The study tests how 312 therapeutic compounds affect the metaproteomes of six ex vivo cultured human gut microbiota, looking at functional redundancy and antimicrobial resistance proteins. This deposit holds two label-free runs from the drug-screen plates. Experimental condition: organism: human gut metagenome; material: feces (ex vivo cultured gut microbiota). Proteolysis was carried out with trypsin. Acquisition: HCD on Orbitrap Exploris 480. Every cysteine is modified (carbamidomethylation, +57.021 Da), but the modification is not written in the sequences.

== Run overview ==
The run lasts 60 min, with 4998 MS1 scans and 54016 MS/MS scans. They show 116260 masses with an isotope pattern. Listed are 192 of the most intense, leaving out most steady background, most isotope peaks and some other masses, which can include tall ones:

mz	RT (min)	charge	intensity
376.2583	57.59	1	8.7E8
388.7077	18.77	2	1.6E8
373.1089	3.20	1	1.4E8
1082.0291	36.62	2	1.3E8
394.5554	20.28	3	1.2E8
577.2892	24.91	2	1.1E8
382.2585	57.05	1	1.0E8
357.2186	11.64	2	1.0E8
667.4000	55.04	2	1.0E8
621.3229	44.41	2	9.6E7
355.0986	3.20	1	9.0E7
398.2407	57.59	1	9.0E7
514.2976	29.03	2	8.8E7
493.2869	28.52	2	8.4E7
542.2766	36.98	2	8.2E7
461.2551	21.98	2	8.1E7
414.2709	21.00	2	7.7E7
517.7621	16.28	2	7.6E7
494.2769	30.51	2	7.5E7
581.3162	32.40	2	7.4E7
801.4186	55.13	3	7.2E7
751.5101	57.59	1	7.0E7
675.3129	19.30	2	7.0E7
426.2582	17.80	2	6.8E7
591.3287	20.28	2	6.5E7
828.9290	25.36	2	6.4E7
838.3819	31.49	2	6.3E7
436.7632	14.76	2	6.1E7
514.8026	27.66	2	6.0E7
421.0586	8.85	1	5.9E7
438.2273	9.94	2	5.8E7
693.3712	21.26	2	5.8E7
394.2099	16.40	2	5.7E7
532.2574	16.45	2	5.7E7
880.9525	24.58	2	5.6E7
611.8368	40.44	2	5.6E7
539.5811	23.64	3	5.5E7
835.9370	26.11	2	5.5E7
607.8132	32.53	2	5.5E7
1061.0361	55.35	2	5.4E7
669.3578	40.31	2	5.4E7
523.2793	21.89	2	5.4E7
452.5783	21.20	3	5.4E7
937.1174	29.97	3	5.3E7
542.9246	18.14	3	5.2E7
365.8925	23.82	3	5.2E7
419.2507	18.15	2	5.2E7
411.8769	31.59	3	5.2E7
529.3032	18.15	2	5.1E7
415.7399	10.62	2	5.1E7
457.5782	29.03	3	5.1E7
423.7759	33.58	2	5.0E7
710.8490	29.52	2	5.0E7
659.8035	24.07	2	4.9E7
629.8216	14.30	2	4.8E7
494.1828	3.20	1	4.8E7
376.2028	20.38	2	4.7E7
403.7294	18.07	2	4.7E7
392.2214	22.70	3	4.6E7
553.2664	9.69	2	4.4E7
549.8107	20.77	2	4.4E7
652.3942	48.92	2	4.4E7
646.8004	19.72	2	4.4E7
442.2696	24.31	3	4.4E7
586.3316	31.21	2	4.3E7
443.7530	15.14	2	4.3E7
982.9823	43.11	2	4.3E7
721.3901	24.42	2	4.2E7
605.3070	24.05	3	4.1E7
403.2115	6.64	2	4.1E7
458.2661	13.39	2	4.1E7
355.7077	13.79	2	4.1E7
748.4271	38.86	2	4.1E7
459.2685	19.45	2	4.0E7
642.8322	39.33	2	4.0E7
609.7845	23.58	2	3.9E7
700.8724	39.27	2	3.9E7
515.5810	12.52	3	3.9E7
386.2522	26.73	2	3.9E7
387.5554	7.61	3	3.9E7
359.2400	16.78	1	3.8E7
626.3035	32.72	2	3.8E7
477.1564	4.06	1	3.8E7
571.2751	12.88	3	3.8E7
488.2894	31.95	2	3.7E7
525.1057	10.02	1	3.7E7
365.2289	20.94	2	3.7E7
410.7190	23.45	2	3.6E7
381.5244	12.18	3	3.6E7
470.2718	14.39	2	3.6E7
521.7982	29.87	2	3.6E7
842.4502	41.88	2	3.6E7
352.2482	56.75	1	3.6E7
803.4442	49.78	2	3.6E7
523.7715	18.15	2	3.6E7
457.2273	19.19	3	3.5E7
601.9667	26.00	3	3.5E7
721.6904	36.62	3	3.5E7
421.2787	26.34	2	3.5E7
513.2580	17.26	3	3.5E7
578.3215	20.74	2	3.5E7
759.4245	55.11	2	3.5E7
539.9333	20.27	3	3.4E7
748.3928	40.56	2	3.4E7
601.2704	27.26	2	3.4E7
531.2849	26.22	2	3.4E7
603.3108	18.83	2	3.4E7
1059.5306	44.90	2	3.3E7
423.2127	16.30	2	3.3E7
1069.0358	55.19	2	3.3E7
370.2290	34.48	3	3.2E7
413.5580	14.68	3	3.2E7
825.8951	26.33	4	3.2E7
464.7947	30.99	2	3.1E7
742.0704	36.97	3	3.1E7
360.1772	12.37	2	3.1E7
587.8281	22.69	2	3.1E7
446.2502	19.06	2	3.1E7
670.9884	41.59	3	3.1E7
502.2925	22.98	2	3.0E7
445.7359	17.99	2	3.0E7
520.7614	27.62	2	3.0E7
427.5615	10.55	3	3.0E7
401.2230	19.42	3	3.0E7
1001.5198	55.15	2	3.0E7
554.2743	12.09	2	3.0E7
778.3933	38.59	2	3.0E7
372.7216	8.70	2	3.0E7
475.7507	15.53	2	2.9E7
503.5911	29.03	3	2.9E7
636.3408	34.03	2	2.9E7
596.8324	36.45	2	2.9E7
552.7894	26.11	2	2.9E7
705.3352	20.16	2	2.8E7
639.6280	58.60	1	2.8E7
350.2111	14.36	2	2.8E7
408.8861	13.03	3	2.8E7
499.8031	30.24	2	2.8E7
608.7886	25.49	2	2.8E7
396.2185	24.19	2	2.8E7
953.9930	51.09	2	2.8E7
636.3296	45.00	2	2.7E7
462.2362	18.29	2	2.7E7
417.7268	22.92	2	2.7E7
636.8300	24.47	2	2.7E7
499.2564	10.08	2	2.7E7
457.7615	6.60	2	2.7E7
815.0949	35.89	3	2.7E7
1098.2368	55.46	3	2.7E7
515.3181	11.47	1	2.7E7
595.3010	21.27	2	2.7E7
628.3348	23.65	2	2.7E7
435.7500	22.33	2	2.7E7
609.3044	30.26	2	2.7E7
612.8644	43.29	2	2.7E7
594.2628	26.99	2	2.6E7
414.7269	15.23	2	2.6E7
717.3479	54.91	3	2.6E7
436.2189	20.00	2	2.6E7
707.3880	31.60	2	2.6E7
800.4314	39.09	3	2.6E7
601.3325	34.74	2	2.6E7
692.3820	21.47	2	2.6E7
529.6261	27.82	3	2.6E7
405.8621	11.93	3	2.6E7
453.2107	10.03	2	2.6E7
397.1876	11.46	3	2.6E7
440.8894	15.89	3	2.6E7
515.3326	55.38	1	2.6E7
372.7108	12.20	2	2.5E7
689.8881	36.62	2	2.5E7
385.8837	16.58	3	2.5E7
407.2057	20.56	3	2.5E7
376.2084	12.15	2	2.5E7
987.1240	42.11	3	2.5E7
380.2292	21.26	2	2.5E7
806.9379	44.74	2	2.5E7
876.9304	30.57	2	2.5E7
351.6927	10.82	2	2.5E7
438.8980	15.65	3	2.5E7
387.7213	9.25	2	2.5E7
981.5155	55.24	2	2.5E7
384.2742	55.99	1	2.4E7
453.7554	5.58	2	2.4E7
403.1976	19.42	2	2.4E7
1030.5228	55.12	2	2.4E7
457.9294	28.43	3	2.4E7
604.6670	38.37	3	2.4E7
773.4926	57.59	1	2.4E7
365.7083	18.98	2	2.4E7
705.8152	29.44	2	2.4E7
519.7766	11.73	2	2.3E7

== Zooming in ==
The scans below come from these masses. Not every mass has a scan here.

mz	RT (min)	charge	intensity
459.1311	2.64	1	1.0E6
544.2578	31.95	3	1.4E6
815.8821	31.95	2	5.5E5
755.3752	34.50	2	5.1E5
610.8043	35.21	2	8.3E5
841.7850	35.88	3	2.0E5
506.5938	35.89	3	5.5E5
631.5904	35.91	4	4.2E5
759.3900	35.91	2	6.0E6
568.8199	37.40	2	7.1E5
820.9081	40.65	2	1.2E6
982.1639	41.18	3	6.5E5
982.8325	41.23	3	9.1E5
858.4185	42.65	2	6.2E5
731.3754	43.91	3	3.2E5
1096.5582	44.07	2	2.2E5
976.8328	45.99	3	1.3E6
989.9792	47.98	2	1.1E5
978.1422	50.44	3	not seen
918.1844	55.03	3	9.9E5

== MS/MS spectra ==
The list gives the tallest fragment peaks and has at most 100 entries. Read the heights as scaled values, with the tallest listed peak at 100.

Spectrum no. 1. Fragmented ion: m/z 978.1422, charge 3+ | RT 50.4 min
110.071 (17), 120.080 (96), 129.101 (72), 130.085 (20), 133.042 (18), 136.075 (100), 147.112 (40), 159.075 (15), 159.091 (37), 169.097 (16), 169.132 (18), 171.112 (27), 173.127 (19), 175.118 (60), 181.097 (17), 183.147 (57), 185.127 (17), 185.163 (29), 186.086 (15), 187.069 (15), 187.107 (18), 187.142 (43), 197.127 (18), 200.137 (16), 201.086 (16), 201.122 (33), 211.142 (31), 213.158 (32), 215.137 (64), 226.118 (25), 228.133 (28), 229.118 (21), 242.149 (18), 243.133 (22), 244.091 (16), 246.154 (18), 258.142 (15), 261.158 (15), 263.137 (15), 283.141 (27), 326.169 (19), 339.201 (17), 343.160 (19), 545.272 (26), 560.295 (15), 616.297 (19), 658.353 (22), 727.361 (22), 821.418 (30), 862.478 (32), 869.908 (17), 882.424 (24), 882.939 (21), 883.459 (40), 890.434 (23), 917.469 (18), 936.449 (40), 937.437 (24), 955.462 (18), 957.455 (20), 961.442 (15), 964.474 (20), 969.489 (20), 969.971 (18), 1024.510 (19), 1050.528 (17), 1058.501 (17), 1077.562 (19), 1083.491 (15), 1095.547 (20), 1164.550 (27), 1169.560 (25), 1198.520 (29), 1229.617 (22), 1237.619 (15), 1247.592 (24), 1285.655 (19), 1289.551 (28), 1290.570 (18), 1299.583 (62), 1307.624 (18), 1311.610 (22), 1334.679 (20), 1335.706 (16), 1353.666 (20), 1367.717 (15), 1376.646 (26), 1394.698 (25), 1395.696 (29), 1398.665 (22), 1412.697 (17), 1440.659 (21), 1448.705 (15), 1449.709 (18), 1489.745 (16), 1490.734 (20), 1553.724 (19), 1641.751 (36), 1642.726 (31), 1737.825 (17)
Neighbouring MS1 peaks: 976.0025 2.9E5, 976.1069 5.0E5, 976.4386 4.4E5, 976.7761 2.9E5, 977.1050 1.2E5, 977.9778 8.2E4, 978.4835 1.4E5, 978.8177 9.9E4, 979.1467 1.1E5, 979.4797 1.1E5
Best hit: LVEEGAQVSAGQPILEM(ox)DLDYLNANAR 90%
What each peak is: Y immonium 136.075; y1 175.118; a2 185.163; b2 213.158; y2 246.154; internal VSA 258.142; internal QPI 339.201; y5 545.272; y6 658.353; b7 727.361; y7 821.418; y15^2 882.424; y8 936.449; y16-H2O^2 937.437; b11-NH3 1024.510; y10 1164.550; b12 1169.560; y11-CH4SO 1247.592; y11 1311.610; y12 1440.659; y13 1553.724

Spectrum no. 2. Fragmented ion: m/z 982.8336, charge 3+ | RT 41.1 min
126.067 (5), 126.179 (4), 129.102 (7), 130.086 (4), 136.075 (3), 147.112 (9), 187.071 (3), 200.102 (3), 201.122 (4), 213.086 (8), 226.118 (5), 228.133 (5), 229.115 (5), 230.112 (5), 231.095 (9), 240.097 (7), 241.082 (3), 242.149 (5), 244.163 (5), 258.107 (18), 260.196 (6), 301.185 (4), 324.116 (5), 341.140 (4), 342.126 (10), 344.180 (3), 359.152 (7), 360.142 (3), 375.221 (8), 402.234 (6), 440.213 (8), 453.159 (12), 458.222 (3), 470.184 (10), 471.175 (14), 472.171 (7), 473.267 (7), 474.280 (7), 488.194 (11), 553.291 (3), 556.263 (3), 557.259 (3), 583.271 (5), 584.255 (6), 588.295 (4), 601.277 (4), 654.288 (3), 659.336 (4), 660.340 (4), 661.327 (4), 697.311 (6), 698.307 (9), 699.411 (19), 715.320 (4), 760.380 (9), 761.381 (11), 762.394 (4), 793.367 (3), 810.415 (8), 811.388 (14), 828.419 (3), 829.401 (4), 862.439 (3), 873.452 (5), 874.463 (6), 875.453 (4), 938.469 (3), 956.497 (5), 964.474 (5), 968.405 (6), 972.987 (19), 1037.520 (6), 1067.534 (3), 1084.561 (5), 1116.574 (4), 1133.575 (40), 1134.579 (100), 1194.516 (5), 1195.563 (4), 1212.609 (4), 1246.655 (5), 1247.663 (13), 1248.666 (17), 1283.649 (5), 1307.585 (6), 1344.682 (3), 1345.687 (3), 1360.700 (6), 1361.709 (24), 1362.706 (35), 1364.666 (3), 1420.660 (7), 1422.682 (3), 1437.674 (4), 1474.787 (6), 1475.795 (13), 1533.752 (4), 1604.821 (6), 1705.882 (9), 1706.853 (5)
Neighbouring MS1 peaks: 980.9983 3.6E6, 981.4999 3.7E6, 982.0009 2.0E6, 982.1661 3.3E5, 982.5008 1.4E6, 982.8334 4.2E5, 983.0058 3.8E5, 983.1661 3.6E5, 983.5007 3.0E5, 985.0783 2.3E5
Best hit: DASLEM(ox)PHAPEILLQAQQEQPQVDIK selected as M+2 85%
What each peak is: y1-H2O 129.102; y1-NH3 130.086; y1 147.112; b2 187.071; y2 260.196; y3 375.221; y4 474.280; b12^2 654.288; y6 699.411; y7-NH3 810.415; y8 956.497; b9 968.405; y9-NH3 1067.534; y9 1084.561; b11 1194.516; y10 1212.609; y11 1283.649; b12 1307.585; b13 1420.660; b14 1533.752

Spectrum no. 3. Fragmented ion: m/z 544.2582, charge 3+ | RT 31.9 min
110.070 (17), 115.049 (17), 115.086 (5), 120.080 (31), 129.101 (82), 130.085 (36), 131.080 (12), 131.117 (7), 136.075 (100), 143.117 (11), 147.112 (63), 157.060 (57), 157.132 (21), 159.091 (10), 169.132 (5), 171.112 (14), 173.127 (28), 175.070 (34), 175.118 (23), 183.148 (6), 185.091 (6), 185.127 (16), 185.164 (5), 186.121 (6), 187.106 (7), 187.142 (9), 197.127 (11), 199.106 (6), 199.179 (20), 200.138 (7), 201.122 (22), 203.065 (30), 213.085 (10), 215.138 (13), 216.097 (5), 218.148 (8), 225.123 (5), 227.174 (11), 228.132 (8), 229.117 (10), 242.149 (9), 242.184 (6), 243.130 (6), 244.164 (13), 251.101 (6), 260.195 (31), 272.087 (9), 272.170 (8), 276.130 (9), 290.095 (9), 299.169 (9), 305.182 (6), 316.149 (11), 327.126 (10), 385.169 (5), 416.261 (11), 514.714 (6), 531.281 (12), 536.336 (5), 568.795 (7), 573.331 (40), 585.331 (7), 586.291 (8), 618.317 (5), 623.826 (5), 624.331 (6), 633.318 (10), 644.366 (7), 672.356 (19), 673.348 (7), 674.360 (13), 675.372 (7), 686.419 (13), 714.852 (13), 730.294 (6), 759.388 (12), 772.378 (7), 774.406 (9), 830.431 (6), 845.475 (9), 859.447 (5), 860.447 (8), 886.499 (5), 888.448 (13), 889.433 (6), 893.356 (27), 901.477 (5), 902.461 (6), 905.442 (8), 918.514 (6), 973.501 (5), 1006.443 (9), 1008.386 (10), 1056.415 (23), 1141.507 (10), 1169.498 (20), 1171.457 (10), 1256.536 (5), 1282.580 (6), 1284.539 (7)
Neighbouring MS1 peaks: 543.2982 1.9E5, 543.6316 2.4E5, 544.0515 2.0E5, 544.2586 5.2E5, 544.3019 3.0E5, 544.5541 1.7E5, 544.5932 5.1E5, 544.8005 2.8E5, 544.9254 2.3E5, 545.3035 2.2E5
Best hit: SDYEDRVDDYIIK 99%
What each peak is: y1-H2O 129.101; y1-NH3 130.085; Y immonium 136.075; y1 147.112; a2 175.070; y3^2 187.142; b2 203.065; y2-H2O 242.184; y2 260.195; y4 536.336; y9^2 568.795; y10^2 633.318; y11^2 714.852
Apparently also in the isolation window: TKAPDLTAADIDAAVR/3 at m/z 543.30, with y1 175.118; y4 416.261; y5 531.281; y6 644.366; y7 759.388; y8 830.431

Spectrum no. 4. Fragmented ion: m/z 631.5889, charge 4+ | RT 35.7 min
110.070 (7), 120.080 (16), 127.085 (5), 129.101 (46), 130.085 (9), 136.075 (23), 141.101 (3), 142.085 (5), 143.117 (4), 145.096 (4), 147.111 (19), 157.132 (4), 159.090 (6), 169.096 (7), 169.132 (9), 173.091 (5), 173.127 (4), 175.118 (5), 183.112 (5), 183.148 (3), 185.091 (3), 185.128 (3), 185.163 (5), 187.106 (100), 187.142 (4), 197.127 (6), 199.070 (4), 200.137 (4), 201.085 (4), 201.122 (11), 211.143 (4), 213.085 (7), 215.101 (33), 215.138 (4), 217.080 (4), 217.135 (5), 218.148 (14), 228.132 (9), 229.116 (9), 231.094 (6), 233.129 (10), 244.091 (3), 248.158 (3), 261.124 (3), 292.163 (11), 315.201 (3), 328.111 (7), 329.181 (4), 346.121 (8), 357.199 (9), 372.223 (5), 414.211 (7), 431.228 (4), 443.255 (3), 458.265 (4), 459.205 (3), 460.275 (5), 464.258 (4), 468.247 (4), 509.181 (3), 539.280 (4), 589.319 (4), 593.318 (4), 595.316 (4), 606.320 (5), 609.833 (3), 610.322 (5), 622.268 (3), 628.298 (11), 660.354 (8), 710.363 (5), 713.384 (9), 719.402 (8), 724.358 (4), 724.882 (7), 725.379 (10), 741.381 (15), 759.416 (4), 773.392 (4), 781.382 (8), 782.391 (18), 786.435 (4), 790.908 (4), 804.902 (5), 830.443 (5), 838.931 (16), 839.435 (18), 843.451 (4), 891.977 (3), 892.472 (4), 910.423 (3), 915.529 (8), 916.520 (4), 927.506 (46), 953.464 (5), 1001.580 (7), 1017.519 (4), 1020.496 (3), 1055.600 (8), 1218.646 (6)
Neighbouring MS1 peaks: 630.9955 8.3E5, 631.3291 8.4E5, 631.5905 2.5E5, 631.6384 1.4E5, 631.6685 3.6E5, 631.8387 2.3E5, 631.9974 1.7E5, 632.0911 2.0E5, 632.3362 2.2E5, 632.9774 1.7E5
Best hit: LDRGEGLPDYIKNHPVLYAGPAK 99%
What each peak is: H immonium 110.070; y1-H2O 129.101; y1-NH3 130.085; Y immonium 136.075; y1 147.111; y2-H2O 200.137; a2 201.122; y2 218.148; b2 229.116; internal GEG 244.091; y3 315.201; y4 372.223; y5 443.255; y9^2 458.265; y6 606.320; b6 628.298; a7 713.384; y7 719.402; b7-NH3 724.358; b7 741.381; b14^2 804.902; y15^2 843.451; y16^2 891.977; y16^2 isotope 892.472; y9 915.529; b9 953.464

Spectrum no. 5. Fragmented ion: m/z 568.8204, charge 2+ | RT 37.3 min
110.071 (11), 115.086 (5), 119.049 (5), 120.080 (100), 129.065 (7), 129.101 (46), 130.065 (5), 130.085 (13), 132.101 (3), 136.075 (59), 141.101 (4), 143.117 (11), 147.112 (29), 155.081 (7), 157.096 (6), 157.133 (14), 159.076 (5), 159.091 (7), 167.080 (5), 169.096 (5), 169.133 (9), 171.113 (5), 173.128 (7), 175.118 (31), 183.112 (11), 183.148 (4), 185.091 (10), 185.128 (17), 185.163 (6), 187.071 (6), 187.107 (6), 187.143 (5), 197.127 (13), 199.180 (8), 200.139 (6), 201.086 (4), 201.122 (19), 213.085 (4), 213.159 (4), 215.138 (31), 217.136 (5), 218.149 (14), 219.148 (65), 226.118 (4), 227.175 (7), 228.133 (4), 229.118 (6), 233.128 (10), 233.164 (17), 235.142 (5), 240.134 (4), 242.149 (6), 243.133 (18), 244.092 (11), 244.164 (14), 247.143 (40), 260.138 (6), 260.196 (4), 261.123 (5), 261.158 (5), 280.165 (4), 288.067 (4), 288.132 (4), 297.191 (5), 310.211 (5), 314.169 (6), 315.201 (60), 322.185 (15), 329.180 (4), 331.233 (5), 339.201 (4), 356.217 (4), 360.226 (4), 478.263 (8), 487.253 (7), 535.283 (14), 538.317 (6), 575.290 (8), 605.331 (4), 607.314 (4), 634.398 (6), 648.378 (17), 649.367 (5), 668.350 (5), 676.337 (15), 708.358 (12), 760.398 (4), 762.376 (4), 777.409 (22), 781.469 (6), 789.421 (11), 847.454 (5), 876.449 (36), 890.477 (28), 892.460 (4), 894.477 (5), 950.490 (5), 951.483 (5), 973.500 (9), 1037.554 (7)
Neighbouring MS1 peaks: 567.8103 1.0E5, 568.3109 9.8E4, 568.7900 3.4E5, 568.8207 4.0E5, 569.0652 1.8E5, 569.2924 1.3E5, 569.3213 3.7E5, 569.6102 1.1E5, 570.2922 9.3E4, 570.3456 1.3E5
Best hit: VFIELGYPAK 99%
What each peak is: F immonium 120.080; y1-H2O 129.101; y1-NH3 130.085; Y immonium 136.075; y1 147.112; y2-H2O 200.139; y2-NH3 201.122; y2 218.149; a2 219.148; b2 247.143; y3-H2O 297.191; y3 315.201; internal IEL 356.217; b3 360.226; y4 478.263; y5 535.283; y7 777.409; y9 1037.554
Apparently also in the isolation window: YPSLTWVDR/2 at m/z 568.79, with y1 175.118; b2 261.123; y4 575.290; y5 676.337; y6 789.421; y7 876.449; y8 973.500

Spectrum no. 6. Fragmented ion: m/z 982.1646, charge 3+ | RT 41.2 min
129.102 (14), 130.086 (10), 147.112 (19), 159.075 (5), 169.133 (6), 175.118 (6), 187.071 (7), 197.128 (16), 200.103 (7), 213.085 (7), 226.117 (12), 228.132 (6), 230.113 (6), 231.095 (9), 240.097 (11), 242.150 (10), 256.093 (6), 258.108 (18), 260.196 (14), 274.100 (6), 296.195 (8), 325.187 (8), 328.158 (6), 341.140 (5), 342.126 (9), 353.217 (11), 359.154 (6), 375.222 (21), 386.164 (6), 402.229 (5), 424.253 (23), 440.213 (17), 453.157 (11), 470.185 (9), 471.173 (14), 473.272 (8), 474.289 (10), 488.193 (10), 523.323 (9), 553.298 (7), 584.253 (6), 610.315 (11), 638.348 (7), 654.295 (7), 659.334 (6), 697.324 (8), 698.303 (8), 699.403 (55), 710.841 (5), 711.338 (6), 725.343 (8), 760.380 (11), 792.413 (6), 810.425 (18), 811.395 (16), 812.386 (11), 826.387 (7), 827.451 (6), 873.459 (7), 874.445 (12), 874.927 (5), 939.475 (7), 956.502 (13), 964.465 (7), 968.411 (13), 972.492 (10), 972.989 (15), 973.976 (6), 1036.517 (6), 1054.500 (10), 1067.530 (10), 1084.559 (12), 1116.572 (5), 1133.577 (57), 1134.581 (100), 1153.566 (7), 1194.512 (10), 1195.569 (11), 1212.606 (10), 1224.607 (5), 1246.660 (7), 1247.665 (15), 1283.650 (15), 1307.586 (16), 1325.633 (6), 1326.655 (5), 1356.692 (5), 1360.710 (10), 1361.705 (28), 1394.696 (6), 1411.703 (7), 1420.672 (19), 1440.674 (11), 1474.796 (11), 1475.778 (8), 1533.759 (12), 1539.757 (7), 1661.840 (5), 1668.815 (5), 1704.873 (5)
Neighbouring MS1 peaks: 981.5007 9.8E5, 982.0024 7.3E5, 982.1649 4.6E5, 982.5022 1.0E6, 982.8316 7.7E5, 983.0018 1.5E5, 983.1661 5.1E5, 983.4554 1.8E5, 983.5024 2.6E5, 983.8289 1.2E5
Best hit: DASLEM(ox)PHAPEILLQAQQEQPQVDIK 99%
What each peak is: y1-H2O 129.102; y1-NH3 130.086; y1 147.112; a2 159.075; b2 187.071; b3-H2O 256.093; y2 260.196; b3 274.100; internal PQV 325.187; internal QAQ 328.158; y3 375.222; internal QQE 386.164; internal PQVD 440.213; y4 474.289; internal PQVDI 553.298; b12^2 654.295; y6 699.403; b13^2 710.841; b13^2 isotope 711.338; y7-NH3 810.425; y7 827.451; y8-NH3 939.475; y8 956.502; b9 968.411; y9-NH3 1067.530; y9 1084.559; b11 1194.512; y10 1212.606; y11 1283.650; b12 1307.586; y12-NH3 1394.696; y12 1411.703; b13 1420.672; b14 1533.759
Apparently also in the isolation window: QETEINLPYITADATGPK/2 at m/z 981.00, with b2 258.108; b3 359.154; y5 473.272; b4 488.193; y7 659.334; y8 760.380; y9 873.459; y11 1133.577; y12 1246.660; y13 1360.710

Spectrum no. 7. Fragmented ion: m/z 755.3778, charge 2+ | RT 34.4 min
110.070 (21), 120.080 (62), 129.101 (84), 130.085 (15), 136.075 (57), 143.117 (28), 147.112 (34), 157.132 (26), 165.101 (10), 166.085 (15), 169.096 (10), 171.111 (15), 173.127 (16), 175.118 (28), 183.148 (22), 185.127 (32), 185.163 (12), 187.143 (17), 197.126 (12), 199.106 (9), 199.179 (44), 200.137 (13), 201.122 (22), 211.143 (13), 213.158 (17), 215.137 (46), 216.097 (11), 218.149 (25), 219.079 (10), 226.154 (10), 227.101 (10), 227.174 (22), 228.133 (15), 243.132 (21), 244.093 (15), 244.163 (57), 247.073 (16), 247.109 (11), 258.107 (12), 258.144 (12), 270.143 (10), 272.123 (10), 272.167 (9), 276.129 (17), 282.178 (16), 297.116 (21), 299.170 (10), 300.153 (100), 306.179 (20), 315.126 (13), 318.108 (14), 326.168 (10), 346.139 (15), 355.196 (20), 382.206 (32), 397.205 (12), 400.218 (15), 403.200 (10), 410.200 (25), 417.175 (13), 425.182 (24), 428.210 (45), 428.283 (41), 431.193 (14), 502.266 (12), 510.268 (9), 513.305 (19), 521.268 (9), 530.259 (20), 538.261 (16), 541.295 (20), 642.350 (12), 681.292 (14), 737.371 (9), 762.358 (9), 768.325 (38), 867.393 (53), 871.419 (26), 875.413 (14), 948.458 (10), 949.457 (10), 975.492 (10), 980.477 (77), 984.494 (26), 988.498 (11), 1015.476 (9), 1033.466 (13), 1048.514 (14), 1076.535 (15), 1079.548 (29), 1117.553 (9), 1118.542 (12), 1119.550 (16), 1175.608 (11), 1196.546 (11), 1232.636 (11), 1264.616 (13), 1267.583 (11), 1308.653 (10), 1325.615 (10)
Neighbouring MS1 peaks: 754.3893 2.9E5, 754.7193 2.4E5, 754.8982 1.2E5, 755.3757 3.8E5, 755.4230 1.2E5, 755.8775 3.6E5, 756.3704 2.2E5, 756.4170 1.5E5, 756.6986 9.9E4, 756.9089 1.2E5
Best hit: LADMVIVSCGGYPK 99%
What each peak is: y1-H2O 129.101; y1-NH3 130.085; Y immonium 136.075; y1 147.112; a2 157.132; b2 185.127; y2-H2O 226.154; y2 244.163; b3 300.153; internal ADM 318.108; internal DMV 346.139; a4 403.200; internal ADMV 417.175; b4 431.193; a5 502.266; y5 521.268; b5 530.259; y6 681.292; y7 768.325; y8 867.393; y9 980.477; y10 1079.548; y12 1325.615

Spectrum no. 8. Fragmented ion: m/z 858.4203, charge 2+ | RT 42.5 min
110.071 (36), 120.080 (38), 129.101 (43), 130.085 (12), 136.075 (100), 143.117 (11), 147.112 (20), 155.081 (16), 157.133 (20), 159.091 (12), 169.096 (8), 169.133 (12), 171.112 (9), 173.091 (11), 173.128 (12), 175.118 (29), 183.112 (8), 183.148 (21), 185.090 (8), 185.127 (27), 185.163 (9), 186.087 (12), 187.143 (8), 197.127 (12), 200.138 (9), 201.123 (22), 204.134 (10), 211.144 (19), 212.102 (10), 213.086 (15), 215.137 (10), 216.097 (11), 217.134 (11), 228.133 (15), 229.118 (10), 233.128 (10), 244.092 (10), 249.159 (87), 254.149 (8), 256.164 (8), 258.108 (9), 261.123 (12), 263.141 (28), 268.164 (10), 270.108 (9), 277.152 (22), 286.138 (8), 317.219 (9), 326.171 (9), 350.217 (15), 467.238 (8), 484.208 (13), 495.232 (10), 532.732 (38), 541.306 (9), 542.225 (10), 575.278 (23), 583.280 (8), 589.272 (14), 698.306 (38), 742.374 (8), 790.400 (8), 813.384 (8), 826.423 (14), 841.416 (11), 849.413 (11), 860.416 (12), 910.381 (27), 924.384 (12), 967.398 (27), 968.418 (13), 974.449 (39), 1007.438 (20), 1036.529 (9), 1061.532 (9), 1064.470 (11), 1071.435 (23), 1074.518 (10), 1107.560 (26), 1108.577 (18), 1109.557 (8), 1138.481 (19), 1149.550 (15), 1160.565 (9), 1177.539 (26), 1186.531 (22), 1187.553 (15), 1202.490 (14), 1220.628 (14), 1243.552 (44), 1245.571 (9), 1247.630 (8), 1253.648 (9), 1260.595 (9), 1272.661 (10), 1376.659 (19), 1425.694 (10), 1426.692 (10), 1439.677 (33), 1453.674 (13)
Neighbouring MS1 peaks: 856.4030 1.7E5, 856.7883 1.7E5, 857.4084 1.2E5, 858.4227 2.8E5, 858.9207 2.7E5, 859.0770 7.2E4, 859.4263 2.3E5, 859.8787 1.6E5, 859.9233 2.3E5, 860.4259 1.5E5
Best hit: none found

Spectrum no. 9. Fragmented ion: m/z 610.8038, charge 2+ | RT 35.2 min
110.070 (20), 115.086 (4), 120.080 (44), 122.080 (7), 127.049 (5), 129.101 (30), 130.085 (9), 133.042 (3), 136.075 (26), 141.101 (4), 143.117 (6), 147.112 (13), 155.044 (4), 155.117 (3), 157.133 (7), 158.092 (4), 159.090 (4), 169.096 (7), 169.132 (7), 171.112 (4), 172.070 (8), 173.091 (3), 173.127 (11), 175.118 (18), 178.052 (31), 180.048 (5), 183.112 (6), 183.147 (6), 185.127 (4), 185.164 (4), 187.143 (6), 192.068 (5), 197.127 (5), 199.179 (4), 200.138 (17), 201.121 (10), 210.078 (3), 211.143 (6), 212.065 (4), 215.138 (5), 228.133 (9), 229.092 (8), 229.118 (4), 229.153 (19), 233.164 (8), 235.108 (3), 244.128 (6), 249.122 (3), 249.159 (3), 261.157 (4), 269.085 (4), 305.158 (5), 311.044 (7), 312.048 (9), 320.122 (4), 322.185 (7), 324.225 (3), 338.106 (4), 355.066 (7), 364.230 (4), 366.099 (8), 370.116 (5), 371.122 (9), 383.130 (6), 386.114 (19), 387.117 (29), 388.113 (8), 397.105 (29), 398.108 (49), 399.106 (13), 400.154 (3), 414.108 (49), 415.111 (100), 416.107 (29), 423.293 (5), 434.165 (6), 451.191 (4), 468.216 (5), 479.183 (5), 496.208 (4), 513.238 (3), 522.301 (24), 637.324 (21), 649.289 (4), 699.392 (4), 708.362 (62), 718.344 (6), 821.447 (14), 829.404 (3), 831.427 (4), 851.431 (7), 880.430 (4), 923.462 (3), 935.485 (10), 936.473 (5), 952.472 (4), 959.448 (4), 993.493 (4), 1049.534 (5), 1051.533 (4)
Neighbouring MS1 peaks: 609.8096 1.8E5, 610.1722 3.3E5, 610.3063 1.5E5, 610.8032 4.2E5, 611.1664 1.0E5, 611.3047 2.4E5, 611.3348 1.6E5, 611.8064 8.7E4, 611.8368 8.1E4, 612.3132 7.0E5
Best hit: GNNNIADSIFR 99%
What each peak is: F immonium 120.080; b2-NH3 155.044; y1-NH3 158.092; b2 172.070; y1 175.118; b3-NH3 269.085; y2-NH3 305.158; y2 322.185; b4-NH3 383.130; b4 400.154; b5-NH3 496.208; b5 513.238; y4 522.301; y5 637.324; y6 708.362; y7 821.447; y8 935.485; y9 1049.534

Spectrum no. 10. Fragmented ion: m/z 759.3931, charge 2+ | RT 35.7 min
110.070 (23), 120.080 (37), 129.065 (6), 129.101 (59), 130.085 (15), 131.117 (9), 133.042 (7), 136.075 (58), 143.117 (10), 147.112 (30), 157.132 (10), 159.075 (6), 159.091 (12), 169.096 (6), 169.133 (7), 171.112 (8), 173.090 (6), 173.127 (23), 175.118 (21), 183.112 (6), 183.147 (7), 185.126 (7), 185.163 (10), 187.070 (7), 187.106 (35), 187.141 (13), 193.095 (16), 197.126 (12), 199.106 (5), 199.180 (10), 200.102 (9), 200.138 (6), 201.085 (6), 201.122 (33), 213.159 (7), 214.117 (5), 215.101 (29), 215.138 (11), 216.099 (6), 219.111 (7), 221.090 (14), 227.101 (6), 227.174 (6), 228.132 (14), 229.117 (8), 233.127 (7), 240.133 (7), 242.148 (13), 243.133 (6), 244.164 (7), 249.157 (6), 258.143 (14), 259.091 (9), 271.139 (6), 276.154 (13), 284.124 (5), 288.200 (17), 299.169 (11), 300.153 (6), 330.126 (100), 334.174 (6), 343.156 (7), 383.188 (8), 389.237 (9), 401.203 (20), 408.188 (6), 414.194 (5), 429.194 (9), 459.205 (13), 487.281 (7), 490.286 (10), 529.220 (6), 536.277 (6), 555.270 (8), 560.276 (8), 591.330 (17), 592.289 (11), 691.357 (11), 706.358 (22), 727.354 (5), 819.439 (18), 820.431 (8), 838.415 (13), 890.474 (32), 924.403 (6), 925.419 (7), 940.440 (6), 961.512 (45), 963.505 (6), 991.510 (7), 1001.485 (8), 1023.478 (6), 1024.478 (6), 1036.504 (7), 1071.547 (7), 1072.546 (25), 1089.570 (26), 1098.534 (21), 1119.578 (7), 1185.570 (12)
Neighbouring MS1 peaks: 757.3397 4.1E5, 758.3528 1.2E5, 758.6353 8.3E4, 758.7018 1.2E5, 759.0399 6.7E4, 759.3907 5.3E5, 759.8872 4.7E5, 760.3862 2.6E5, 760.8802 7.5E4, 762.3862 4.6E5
Best hit: VDDVQAAIDTTIEK 90%
What each peak is: y1-H2O 129.101; y1-NH3 130.085; y1 147.112; a2 187.106; b2 215.101; y2-H2O 258.143; internal QAA 271.139; y2 276.154; internal VQA 299.169; internal AID 300.153; b3 330.126; internal DVQ 343.156; y3 389.237; internal DVQA 414.194; b4 429.194; y4 490.286; y5 591.330; y6 706.358; y7 819.439; y8 890.474; y9 961.512; y10-NH3 1072.546; y10 1089.570

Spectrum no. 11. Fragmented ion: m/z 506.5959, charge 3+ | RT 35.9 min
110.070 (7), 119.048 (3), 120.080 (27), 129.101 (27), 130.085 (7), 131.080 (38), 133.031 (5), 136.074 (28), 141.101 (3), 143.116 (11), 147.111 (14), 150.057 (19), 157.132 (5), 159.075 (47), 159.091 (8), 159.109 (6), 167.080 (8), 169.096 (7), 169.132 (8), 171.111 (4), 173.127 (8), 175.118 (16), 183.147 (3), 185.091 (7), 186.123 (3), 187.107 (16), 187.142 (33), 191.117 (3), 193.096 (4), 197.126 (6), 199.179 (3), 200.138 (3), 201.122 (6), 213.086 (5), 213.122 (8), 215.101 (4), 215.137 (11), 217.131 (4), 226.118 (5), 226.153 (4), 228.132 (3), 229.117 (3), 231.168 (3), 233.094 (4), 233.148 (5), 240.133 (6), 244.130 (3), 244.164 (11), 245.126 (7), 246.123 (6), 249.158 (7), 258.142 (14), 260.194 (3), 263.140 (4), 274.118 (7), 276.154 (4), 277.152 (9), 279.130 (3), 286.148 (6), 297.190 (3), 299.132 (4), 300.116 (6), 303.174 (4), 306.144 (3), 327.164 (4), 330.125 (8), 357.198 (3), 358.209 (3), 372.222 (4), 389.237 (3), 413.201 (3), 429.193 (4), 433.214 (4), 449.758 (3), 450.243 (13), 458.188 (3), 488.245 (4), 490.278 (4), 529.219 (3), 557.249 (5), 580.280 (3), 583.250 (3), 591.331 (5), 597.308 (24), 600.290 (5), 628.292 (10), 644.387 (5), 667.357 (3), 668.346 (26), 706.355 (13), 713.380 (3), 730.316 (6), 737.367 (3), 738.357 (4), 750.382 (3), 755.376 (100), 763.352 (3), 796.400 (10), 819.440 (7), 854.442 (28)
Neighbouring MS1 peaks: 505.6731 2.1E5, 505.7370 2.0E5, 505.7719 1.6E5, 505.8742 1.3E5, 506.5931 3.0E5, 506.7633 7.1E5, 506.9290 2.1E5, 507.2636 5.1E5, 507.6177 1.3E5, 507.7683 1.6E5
The same neutral mass as scan 10, in a different charge state and at about the same time. Recurring here: that scan's b4, y1, y2, y3, y4, y5, y6 and y7.
Best hit: VDDVQAAIDTTIEK 90%
What each peak is: y1-H2O 129.101; y1-NH3 130.085; y1 147.111; a2 187.107; b2 215.101; y2-H2O 258.142; y2 276.154; b3 330.125; y3 389.237; b4 429.193; y4 490.278; b5 557.249; y5 591.331; a6 600.290; b6 628.292; y6 706.355; y7 819.440

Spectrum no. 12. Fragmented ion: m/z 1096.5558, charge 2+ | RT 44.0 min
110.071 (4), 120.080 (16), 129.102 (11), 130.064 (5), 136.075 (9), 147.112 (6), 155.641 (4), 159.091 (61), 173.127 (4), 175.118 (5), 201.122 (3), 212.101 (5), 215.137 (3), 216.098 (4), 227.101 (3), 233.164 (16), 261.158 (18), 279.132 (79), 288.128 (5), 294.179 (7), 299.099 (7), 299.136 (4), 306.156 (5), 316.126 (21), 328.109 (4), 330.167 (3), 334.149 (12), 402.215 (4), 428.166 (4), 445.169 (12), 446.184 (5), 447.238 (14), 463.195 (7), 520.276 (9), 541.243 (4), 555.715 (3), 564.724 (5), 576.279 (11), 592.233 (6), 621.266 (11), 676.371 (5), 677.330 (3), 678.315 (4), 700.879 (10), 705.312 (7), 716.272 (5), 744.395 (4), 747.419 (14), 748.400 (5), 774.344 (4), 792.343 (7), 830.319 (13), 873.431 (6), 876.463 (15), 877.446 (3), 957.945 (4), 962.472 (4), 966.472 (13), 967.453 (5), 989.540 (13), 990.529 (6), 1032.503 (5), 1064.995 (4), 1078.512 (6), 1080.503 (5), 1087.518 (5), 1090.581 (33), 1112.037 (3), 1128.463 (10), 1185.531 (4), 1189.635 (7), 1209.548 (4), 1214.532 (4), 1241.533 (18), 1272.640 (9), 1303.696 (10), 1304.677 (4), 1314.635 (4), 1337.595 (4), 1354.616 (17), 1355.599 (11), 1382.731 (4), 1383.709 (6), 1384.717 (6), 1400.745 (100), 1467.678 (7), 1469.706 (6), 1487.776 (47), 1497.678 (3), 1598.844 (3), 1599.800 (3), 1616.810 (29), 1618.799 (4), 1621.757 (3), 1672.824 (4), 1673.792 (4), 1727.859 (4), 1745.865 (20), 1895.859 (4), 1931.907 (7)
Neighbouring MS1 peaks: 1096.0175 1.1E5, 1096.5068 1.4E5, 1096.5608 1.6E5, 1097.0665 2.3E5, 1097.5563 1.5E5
Best hit: LFWEESPNVTLEARPEFK 99%
What each peak is: F immonium 120.080; y1-H2O 129.102; y1 147.112; W immonium 159.091; internal VT-CO 173.127; internal VT 201.122; internal PN 212.101; internal TL 215.137; internal PE 227.101; a2 233.164; b2 261.158; y2 294.179; internal SPN 299.136; internal WE 316.126; internal WEE 445.169; b3 447.238; internal FWE 463.195; y4 520.276; b4 576.279; internal FWEE 592.233; y5 676.371; y12^2 700.879; b5 705.312; y13^2 744.395; y6 747.419; b6-H2O 774.344; b6 792.343; y15^2 873.431; y7 876.463; y16-NH3^2 957.945; y16^2 966.472; y8 989.540; y9 1090.581; b10-H2O 1185.531; y10 1189.635; y11 1303.696; y12-H2O 1382.731; y12-NH3 1383.709; y12-NH3 isotope 1384.717; y12 1400.745; y13 1487.776; y14-NH3 1599.800; y14 1616.810; b14 1672.824; y15-H2O 1727.859; y15 1745.865; y16 1931.907

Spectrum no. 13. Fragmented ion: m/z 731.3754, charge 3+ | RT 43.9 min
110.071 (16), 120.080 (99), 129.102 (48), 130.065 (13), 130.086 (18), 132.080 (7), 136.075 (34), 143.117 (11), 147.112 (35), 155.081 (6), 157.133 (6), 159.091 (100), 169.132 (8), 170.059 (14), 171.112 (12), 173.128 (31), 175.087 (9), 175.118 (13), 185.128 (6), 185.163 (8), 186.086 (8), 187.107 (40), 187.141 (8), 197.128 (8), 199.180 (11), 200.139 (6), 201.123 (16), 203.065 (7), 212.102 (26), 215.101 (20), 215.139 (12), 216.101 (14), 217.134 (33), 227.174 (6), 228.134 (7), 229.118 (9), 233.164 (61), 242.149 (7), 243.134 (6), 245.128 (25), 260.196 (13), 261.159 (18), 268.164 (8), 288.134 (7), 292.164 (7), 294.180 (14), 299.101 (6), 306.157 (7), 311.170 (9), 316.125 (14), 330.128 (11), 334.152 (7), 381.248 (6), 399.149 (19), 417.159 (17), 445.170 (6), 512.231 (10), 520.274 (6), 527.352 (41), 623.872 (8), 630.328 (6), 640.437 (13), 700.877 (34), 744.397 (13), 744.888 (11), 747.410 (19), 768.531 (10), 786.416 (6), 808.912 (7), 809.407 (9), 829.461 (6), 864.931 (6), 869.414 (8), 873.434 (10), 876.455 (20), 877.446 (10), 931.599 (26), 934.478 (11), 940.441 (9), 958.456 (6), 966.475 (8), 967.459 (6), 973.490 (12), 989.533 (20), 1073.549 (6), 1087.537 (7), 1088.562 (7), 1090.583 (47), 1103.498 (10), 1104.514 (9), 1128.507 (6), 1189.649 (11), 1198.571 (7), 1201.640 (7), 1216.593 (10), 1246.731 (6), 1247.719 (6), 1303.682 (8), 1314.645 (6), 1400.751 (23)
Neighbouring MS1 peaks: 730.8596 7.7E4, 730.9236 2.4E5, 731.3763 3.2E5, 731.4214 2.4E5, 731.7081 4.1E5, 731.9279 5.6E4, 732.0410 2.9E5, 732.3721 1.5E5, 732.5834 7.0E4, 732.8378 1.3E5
The same neutral mass as scan 12, at another charge and at about the same time. Shared peaks include scan 12's y8, y9, y10, y12, y12^2, y13^2, y15^2 and y16^2.
Best hit: LFWEESPNVTLEARPEFK 99%
What each peak is: F immonium 120.080; y1-H2O 129.102; y1-NH3 130.086; y1 147.112; W immonium 159.091; a2 233.164; b2 261.159; y2 294.180; internal PNV 311.170; internal WEE 445.170; y4 520.274; y12^2 700.877; y13^2 744.397; y6 747.410; y14^2 808.912; y14^2 isotope 809.407; y15^2 873.434; y7 876.455; y16^2 966.475; y8 989.533; y9-NH3 1073.549; y9 1090.583; y10 1189.649; y12 1400.751
Apparently also in the isolation window: DVDSIYKIPGLLK/2 at m/z 730.92, with b2 215.101; y2 260.196; b3 330.128; b4 417.159; y5 527.352; y6 640.437; y7 768.531; y8 931.599; b8 934.478; b10 1088.562; b11 1201.640; y11 1246.731

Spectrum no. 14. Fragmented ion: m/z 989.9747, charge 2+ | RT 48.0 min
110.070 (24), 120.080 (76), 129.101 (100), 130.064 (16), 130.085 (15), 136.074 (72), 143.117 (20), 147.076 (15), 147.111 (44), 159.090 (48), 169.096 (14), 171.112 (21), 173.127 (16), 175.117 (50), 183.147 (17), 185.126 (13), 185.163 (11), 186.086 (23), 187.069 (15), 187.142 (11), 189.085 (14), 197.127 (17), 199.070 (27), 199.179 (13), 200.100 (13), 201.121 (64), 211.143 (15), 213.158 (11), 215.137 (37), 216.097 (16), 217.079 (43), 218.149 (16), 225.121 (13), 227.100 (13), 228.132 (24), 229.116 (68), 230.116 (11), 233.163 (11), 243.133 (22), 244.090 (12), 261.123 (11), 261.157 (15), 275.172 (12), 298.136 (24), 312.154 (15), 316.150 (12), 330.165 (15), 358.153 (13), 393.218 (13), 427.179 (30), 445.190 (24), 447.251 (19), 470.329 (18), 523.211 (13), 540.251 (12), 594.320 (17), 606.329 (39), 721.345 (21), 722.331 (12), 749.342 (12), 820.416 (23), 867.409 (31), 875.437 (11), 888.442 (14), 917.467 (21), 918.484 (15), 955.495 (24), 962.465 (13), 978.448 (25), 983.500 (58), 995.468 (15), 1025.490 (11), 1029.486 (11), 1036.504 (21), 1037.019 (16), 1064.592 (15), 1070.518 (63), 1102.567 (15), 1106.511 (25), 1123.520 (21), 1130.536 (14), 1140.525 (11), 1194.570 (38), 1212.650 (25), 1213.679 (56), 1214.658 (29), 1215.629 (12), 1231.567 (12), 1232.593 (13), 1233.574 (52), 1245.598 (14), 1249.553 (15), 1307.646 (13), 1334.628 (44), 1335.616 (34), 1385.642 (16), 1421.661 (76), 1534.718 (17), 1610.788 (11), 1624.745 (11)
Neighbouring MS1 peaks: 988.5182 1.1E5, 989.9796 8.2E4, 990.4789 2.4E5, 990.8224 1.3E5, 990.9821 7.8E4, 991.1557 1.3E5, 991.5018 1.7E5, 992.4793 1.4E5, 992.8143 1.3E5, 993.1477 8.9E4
Best hit: DLSELSTYSYVDNVAFR 99%
What each peak is: F immonium 120.080; Y immonium 136.074; y1 175.117; a2 201.121; b2 229.116; b3-H2O 298.136; internal LSE-H2O 312.154; b3 316.150; internal LSE 330.165; y3 393.218; b4-H2O 427.179; b4 445.190; y5 606.329; y6 721.345; y7 820.416; y15-NH3^2 867.409; b9-H2O 978.448; y8 983.500; y9 1070.518; y10 1233.574; y11 1334.628; y12 1421.661; y13 1534.718

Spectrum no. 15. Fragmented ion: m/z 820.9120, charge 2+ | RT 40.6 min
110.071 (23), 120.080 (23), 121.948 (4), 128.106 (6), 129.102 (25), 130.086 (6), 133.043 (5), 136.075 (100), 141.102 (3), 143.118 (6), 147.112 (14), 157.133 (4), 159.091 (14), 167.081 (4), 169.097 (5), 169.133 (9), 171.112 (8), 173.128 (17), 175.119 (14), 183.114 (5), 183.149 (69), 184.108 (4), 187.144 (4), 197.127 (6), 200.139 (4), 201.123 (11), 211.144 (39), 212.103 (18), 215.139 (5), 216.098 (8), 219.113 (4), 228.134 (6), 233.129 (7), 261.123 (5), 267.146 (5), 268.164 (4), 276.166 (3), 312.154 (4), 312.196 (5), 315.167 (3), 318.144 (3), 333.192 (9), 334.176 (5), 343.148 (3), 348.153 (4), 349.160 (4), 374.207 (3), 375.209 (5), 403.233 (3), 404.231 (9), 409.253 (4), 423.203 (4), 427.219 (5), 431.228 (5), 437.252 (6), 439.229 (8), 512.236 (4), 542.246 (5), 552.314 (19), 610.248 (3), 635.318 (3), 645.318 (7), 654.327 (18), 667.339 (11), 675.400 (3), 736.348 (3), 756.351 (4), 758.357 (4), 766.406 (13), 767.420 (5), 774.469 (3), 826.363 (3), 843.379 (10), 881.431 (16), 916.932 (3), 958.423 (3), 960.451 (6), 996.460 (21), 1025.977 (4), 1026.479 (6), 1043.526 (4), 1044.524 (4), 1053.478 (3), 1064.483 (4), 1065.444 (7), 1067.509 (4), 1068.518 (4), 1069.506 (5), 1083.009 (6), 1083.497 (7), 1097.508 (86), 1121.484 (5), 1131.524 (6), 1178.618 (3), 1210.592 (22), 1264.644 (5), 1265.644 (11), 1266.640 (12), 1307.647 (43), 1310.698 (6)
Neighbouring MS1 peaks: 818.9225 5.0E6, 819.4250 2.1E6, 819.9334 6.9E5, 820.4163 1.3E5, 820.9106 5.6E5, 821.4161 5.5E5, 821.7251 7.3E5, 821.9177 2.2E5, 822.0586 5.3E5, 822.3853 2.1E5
Best hit: LGYPITDDLDVYTR 99%
What each peak is: Y immonium 136.075; a2 143.118; b2 171.112; y1 175.119; y2 276.166; internal GYP 318.144; b3 334.176; internal YPI 374.207; a4 403.233; internal PITD 427.219; b4 431.228; y3 439.229; internal PITDD 542.246; y5-H2O 635.318; y11-H2O^2 645.318; y11^2 654.327; y6 766.406; y7 881.431; y8 996.460; y9 1097.508; y10 1210.592; y11 1307.647

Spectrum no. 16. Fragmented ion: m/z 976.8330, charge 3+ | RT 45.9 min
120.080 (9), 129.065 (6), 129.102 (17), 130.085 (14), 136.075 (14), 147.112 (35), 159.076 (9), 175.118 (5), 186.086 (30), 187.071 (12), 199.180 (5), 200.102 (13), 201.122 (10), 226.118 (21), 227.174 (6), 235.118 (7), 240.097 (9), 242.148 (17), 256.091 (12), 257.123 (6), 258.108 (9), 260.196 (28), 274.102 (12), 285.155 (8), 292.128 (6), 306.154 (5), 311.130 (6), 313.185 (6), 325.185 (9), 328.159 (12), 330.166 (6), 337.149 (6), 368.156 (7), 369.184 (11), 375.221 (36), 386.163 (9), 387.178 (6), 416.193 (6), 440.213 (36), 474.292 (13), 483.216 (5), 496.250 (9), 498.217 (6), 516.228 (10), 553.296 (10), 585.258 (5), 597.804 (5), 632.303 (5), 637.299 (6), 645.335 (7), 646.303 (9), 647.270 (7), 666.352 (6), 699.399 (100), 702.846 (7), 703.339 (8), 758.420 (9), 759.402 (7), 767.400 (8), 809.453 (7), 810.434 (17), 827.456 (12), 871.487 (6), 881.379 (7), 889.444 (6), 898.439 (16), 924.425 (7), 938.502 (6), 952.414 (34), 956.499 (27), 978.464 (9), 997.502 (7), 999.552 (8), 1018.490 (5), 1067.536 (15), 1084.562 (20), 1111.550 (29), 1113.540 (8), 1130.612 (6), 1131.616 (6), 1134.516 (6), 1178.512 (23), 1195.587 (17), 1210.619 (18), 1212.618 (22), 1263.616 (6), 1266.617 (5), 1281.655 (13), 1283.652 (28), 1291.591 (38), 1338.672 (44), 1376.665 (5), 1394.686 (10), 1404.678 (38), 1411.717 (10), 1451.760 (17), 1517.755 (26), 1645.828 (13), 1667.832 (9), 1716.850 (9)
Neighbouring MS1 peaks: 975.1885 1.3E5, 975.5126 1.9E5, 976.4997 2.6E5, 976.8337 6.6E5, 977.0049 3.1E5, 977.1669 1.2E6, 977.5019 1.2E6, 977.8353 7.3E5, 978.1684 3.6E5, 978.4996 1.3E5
Against scan 6, the neutral mass is about 15.99 Da lighter. The peaks in common include that scan's y4, y6, y7, y8, y9, y10, y11 and y12. Shifted by that mass, divided by the ion's charge: that scan's b9 to 952.414, b11 to 1178.512, b12 to 1291.591, b12^2 to 646.303, b13 to 1404.678.
Best hit: DASLEMPHAPEILLQAQQEQPQVDIK 99%
What each peak is: y1-H2O 129.102; y1-NH3 130.085; y1 147.112; a2 159.076; b2 187.071; internal IL-CO 199.180; internal QA 200.102; internal SL 201.122; internal QP 226.118; internal IL 227.174; internal PH 235.118; internal QE-H2O 240.097; internal LQ 242.148; b3-H2O 256.091; internal QQ 257.123; internal QE 258.108; y2 260.196; b3 274.102; internal PHA 306.154; internal LQA 313.185; internal PQV 325.185; internal QAQ 328.159; internal SLE 330.166; internal QQE-H2O 368.156; y3 375.221; internal QQE 386.163; internal PQVD 440.213; y4 474.292; internal QEQP 483.216; b5-H2O 498.217; b5 516.228; internal PQVDI 553.296; y10-H2O^2 597.804; b12-H2O^2 637.299; internal PHAPEI 645.335; b12^2 646.303; b6 647.270; y6 699.399; b13^2 702.846; y7-H2O 809.453; y7-NH3 810.434; y7 827.456; b8 881.379; a9 924.425; y8-H2O 938.502; b9 952.414; y8 956.499; b18-NH3^2 978.464; y9-NH3 1067.536; y9 1084.562; b11 1178.512; y10-NH3 1195.587; y10 1212.618; y11-NH3 1266.617; y11 1283.652; b12 1291.591; y12-NH3 1394.686; b13 1404.678; y12 1411.717; b14 1517.755; b15 1645.828; b16 1716.850
Apparently also in the isolation window: GQVSELGAVNVMTGIYTGR/2 at m/z 976.50, with y1 175.118; b2 186.086; b3 285.155; y4 496.250; y6 666.352; y7 767.400; y8 898.439; y10 1111.550; y11 1210.619; y12 1281.655; y13 1338.672; y14 1451.760; y16 1667.832

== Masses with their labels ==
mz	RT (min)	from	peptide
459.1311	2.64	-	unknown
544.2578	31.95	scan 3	SDYEDRVDDYIIK
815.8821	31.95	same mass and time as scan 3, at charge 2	SDYEDRVDDYIIK
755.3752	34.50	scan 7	LADMVIVSCGGYPK
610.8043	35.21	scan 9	GNNNIADSIFR
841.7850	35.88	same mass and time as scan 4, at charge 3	LDRGEGLPDYIKNHPVLYAGPAK
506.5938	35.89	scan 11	VDDVQAAIDTTIEK
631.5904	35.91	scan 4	LDRGEGLPDYIKNHPVLYAGPAK
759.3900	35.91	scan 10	VDDVQAAIDTTIEK
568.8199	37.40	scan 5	VFIELGYPAK
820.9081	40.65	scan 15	LGYPITDDLDVYTR
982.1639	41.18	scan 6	DASLEM(ox)PHAPEILLQAQQEQPQVDIK
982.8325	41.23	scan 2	DASLEM(ox)PHAPEILLQAQQEQPQVDIK selected as M+2
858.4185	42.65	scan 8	unknown
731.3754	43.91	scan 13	LFWEESPNVTLEARPEFK
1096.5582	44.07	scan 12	LFWEESPNVTLEARPEFK
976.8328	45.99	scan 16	DASLEMPHAPEILLQAQQEQPQVDIK
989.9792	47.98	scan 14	DLSELSTYSYVDNVAFR
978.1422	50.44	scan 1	LVEEGAQVSAGQPILEM(ox)DLDYLNANAR
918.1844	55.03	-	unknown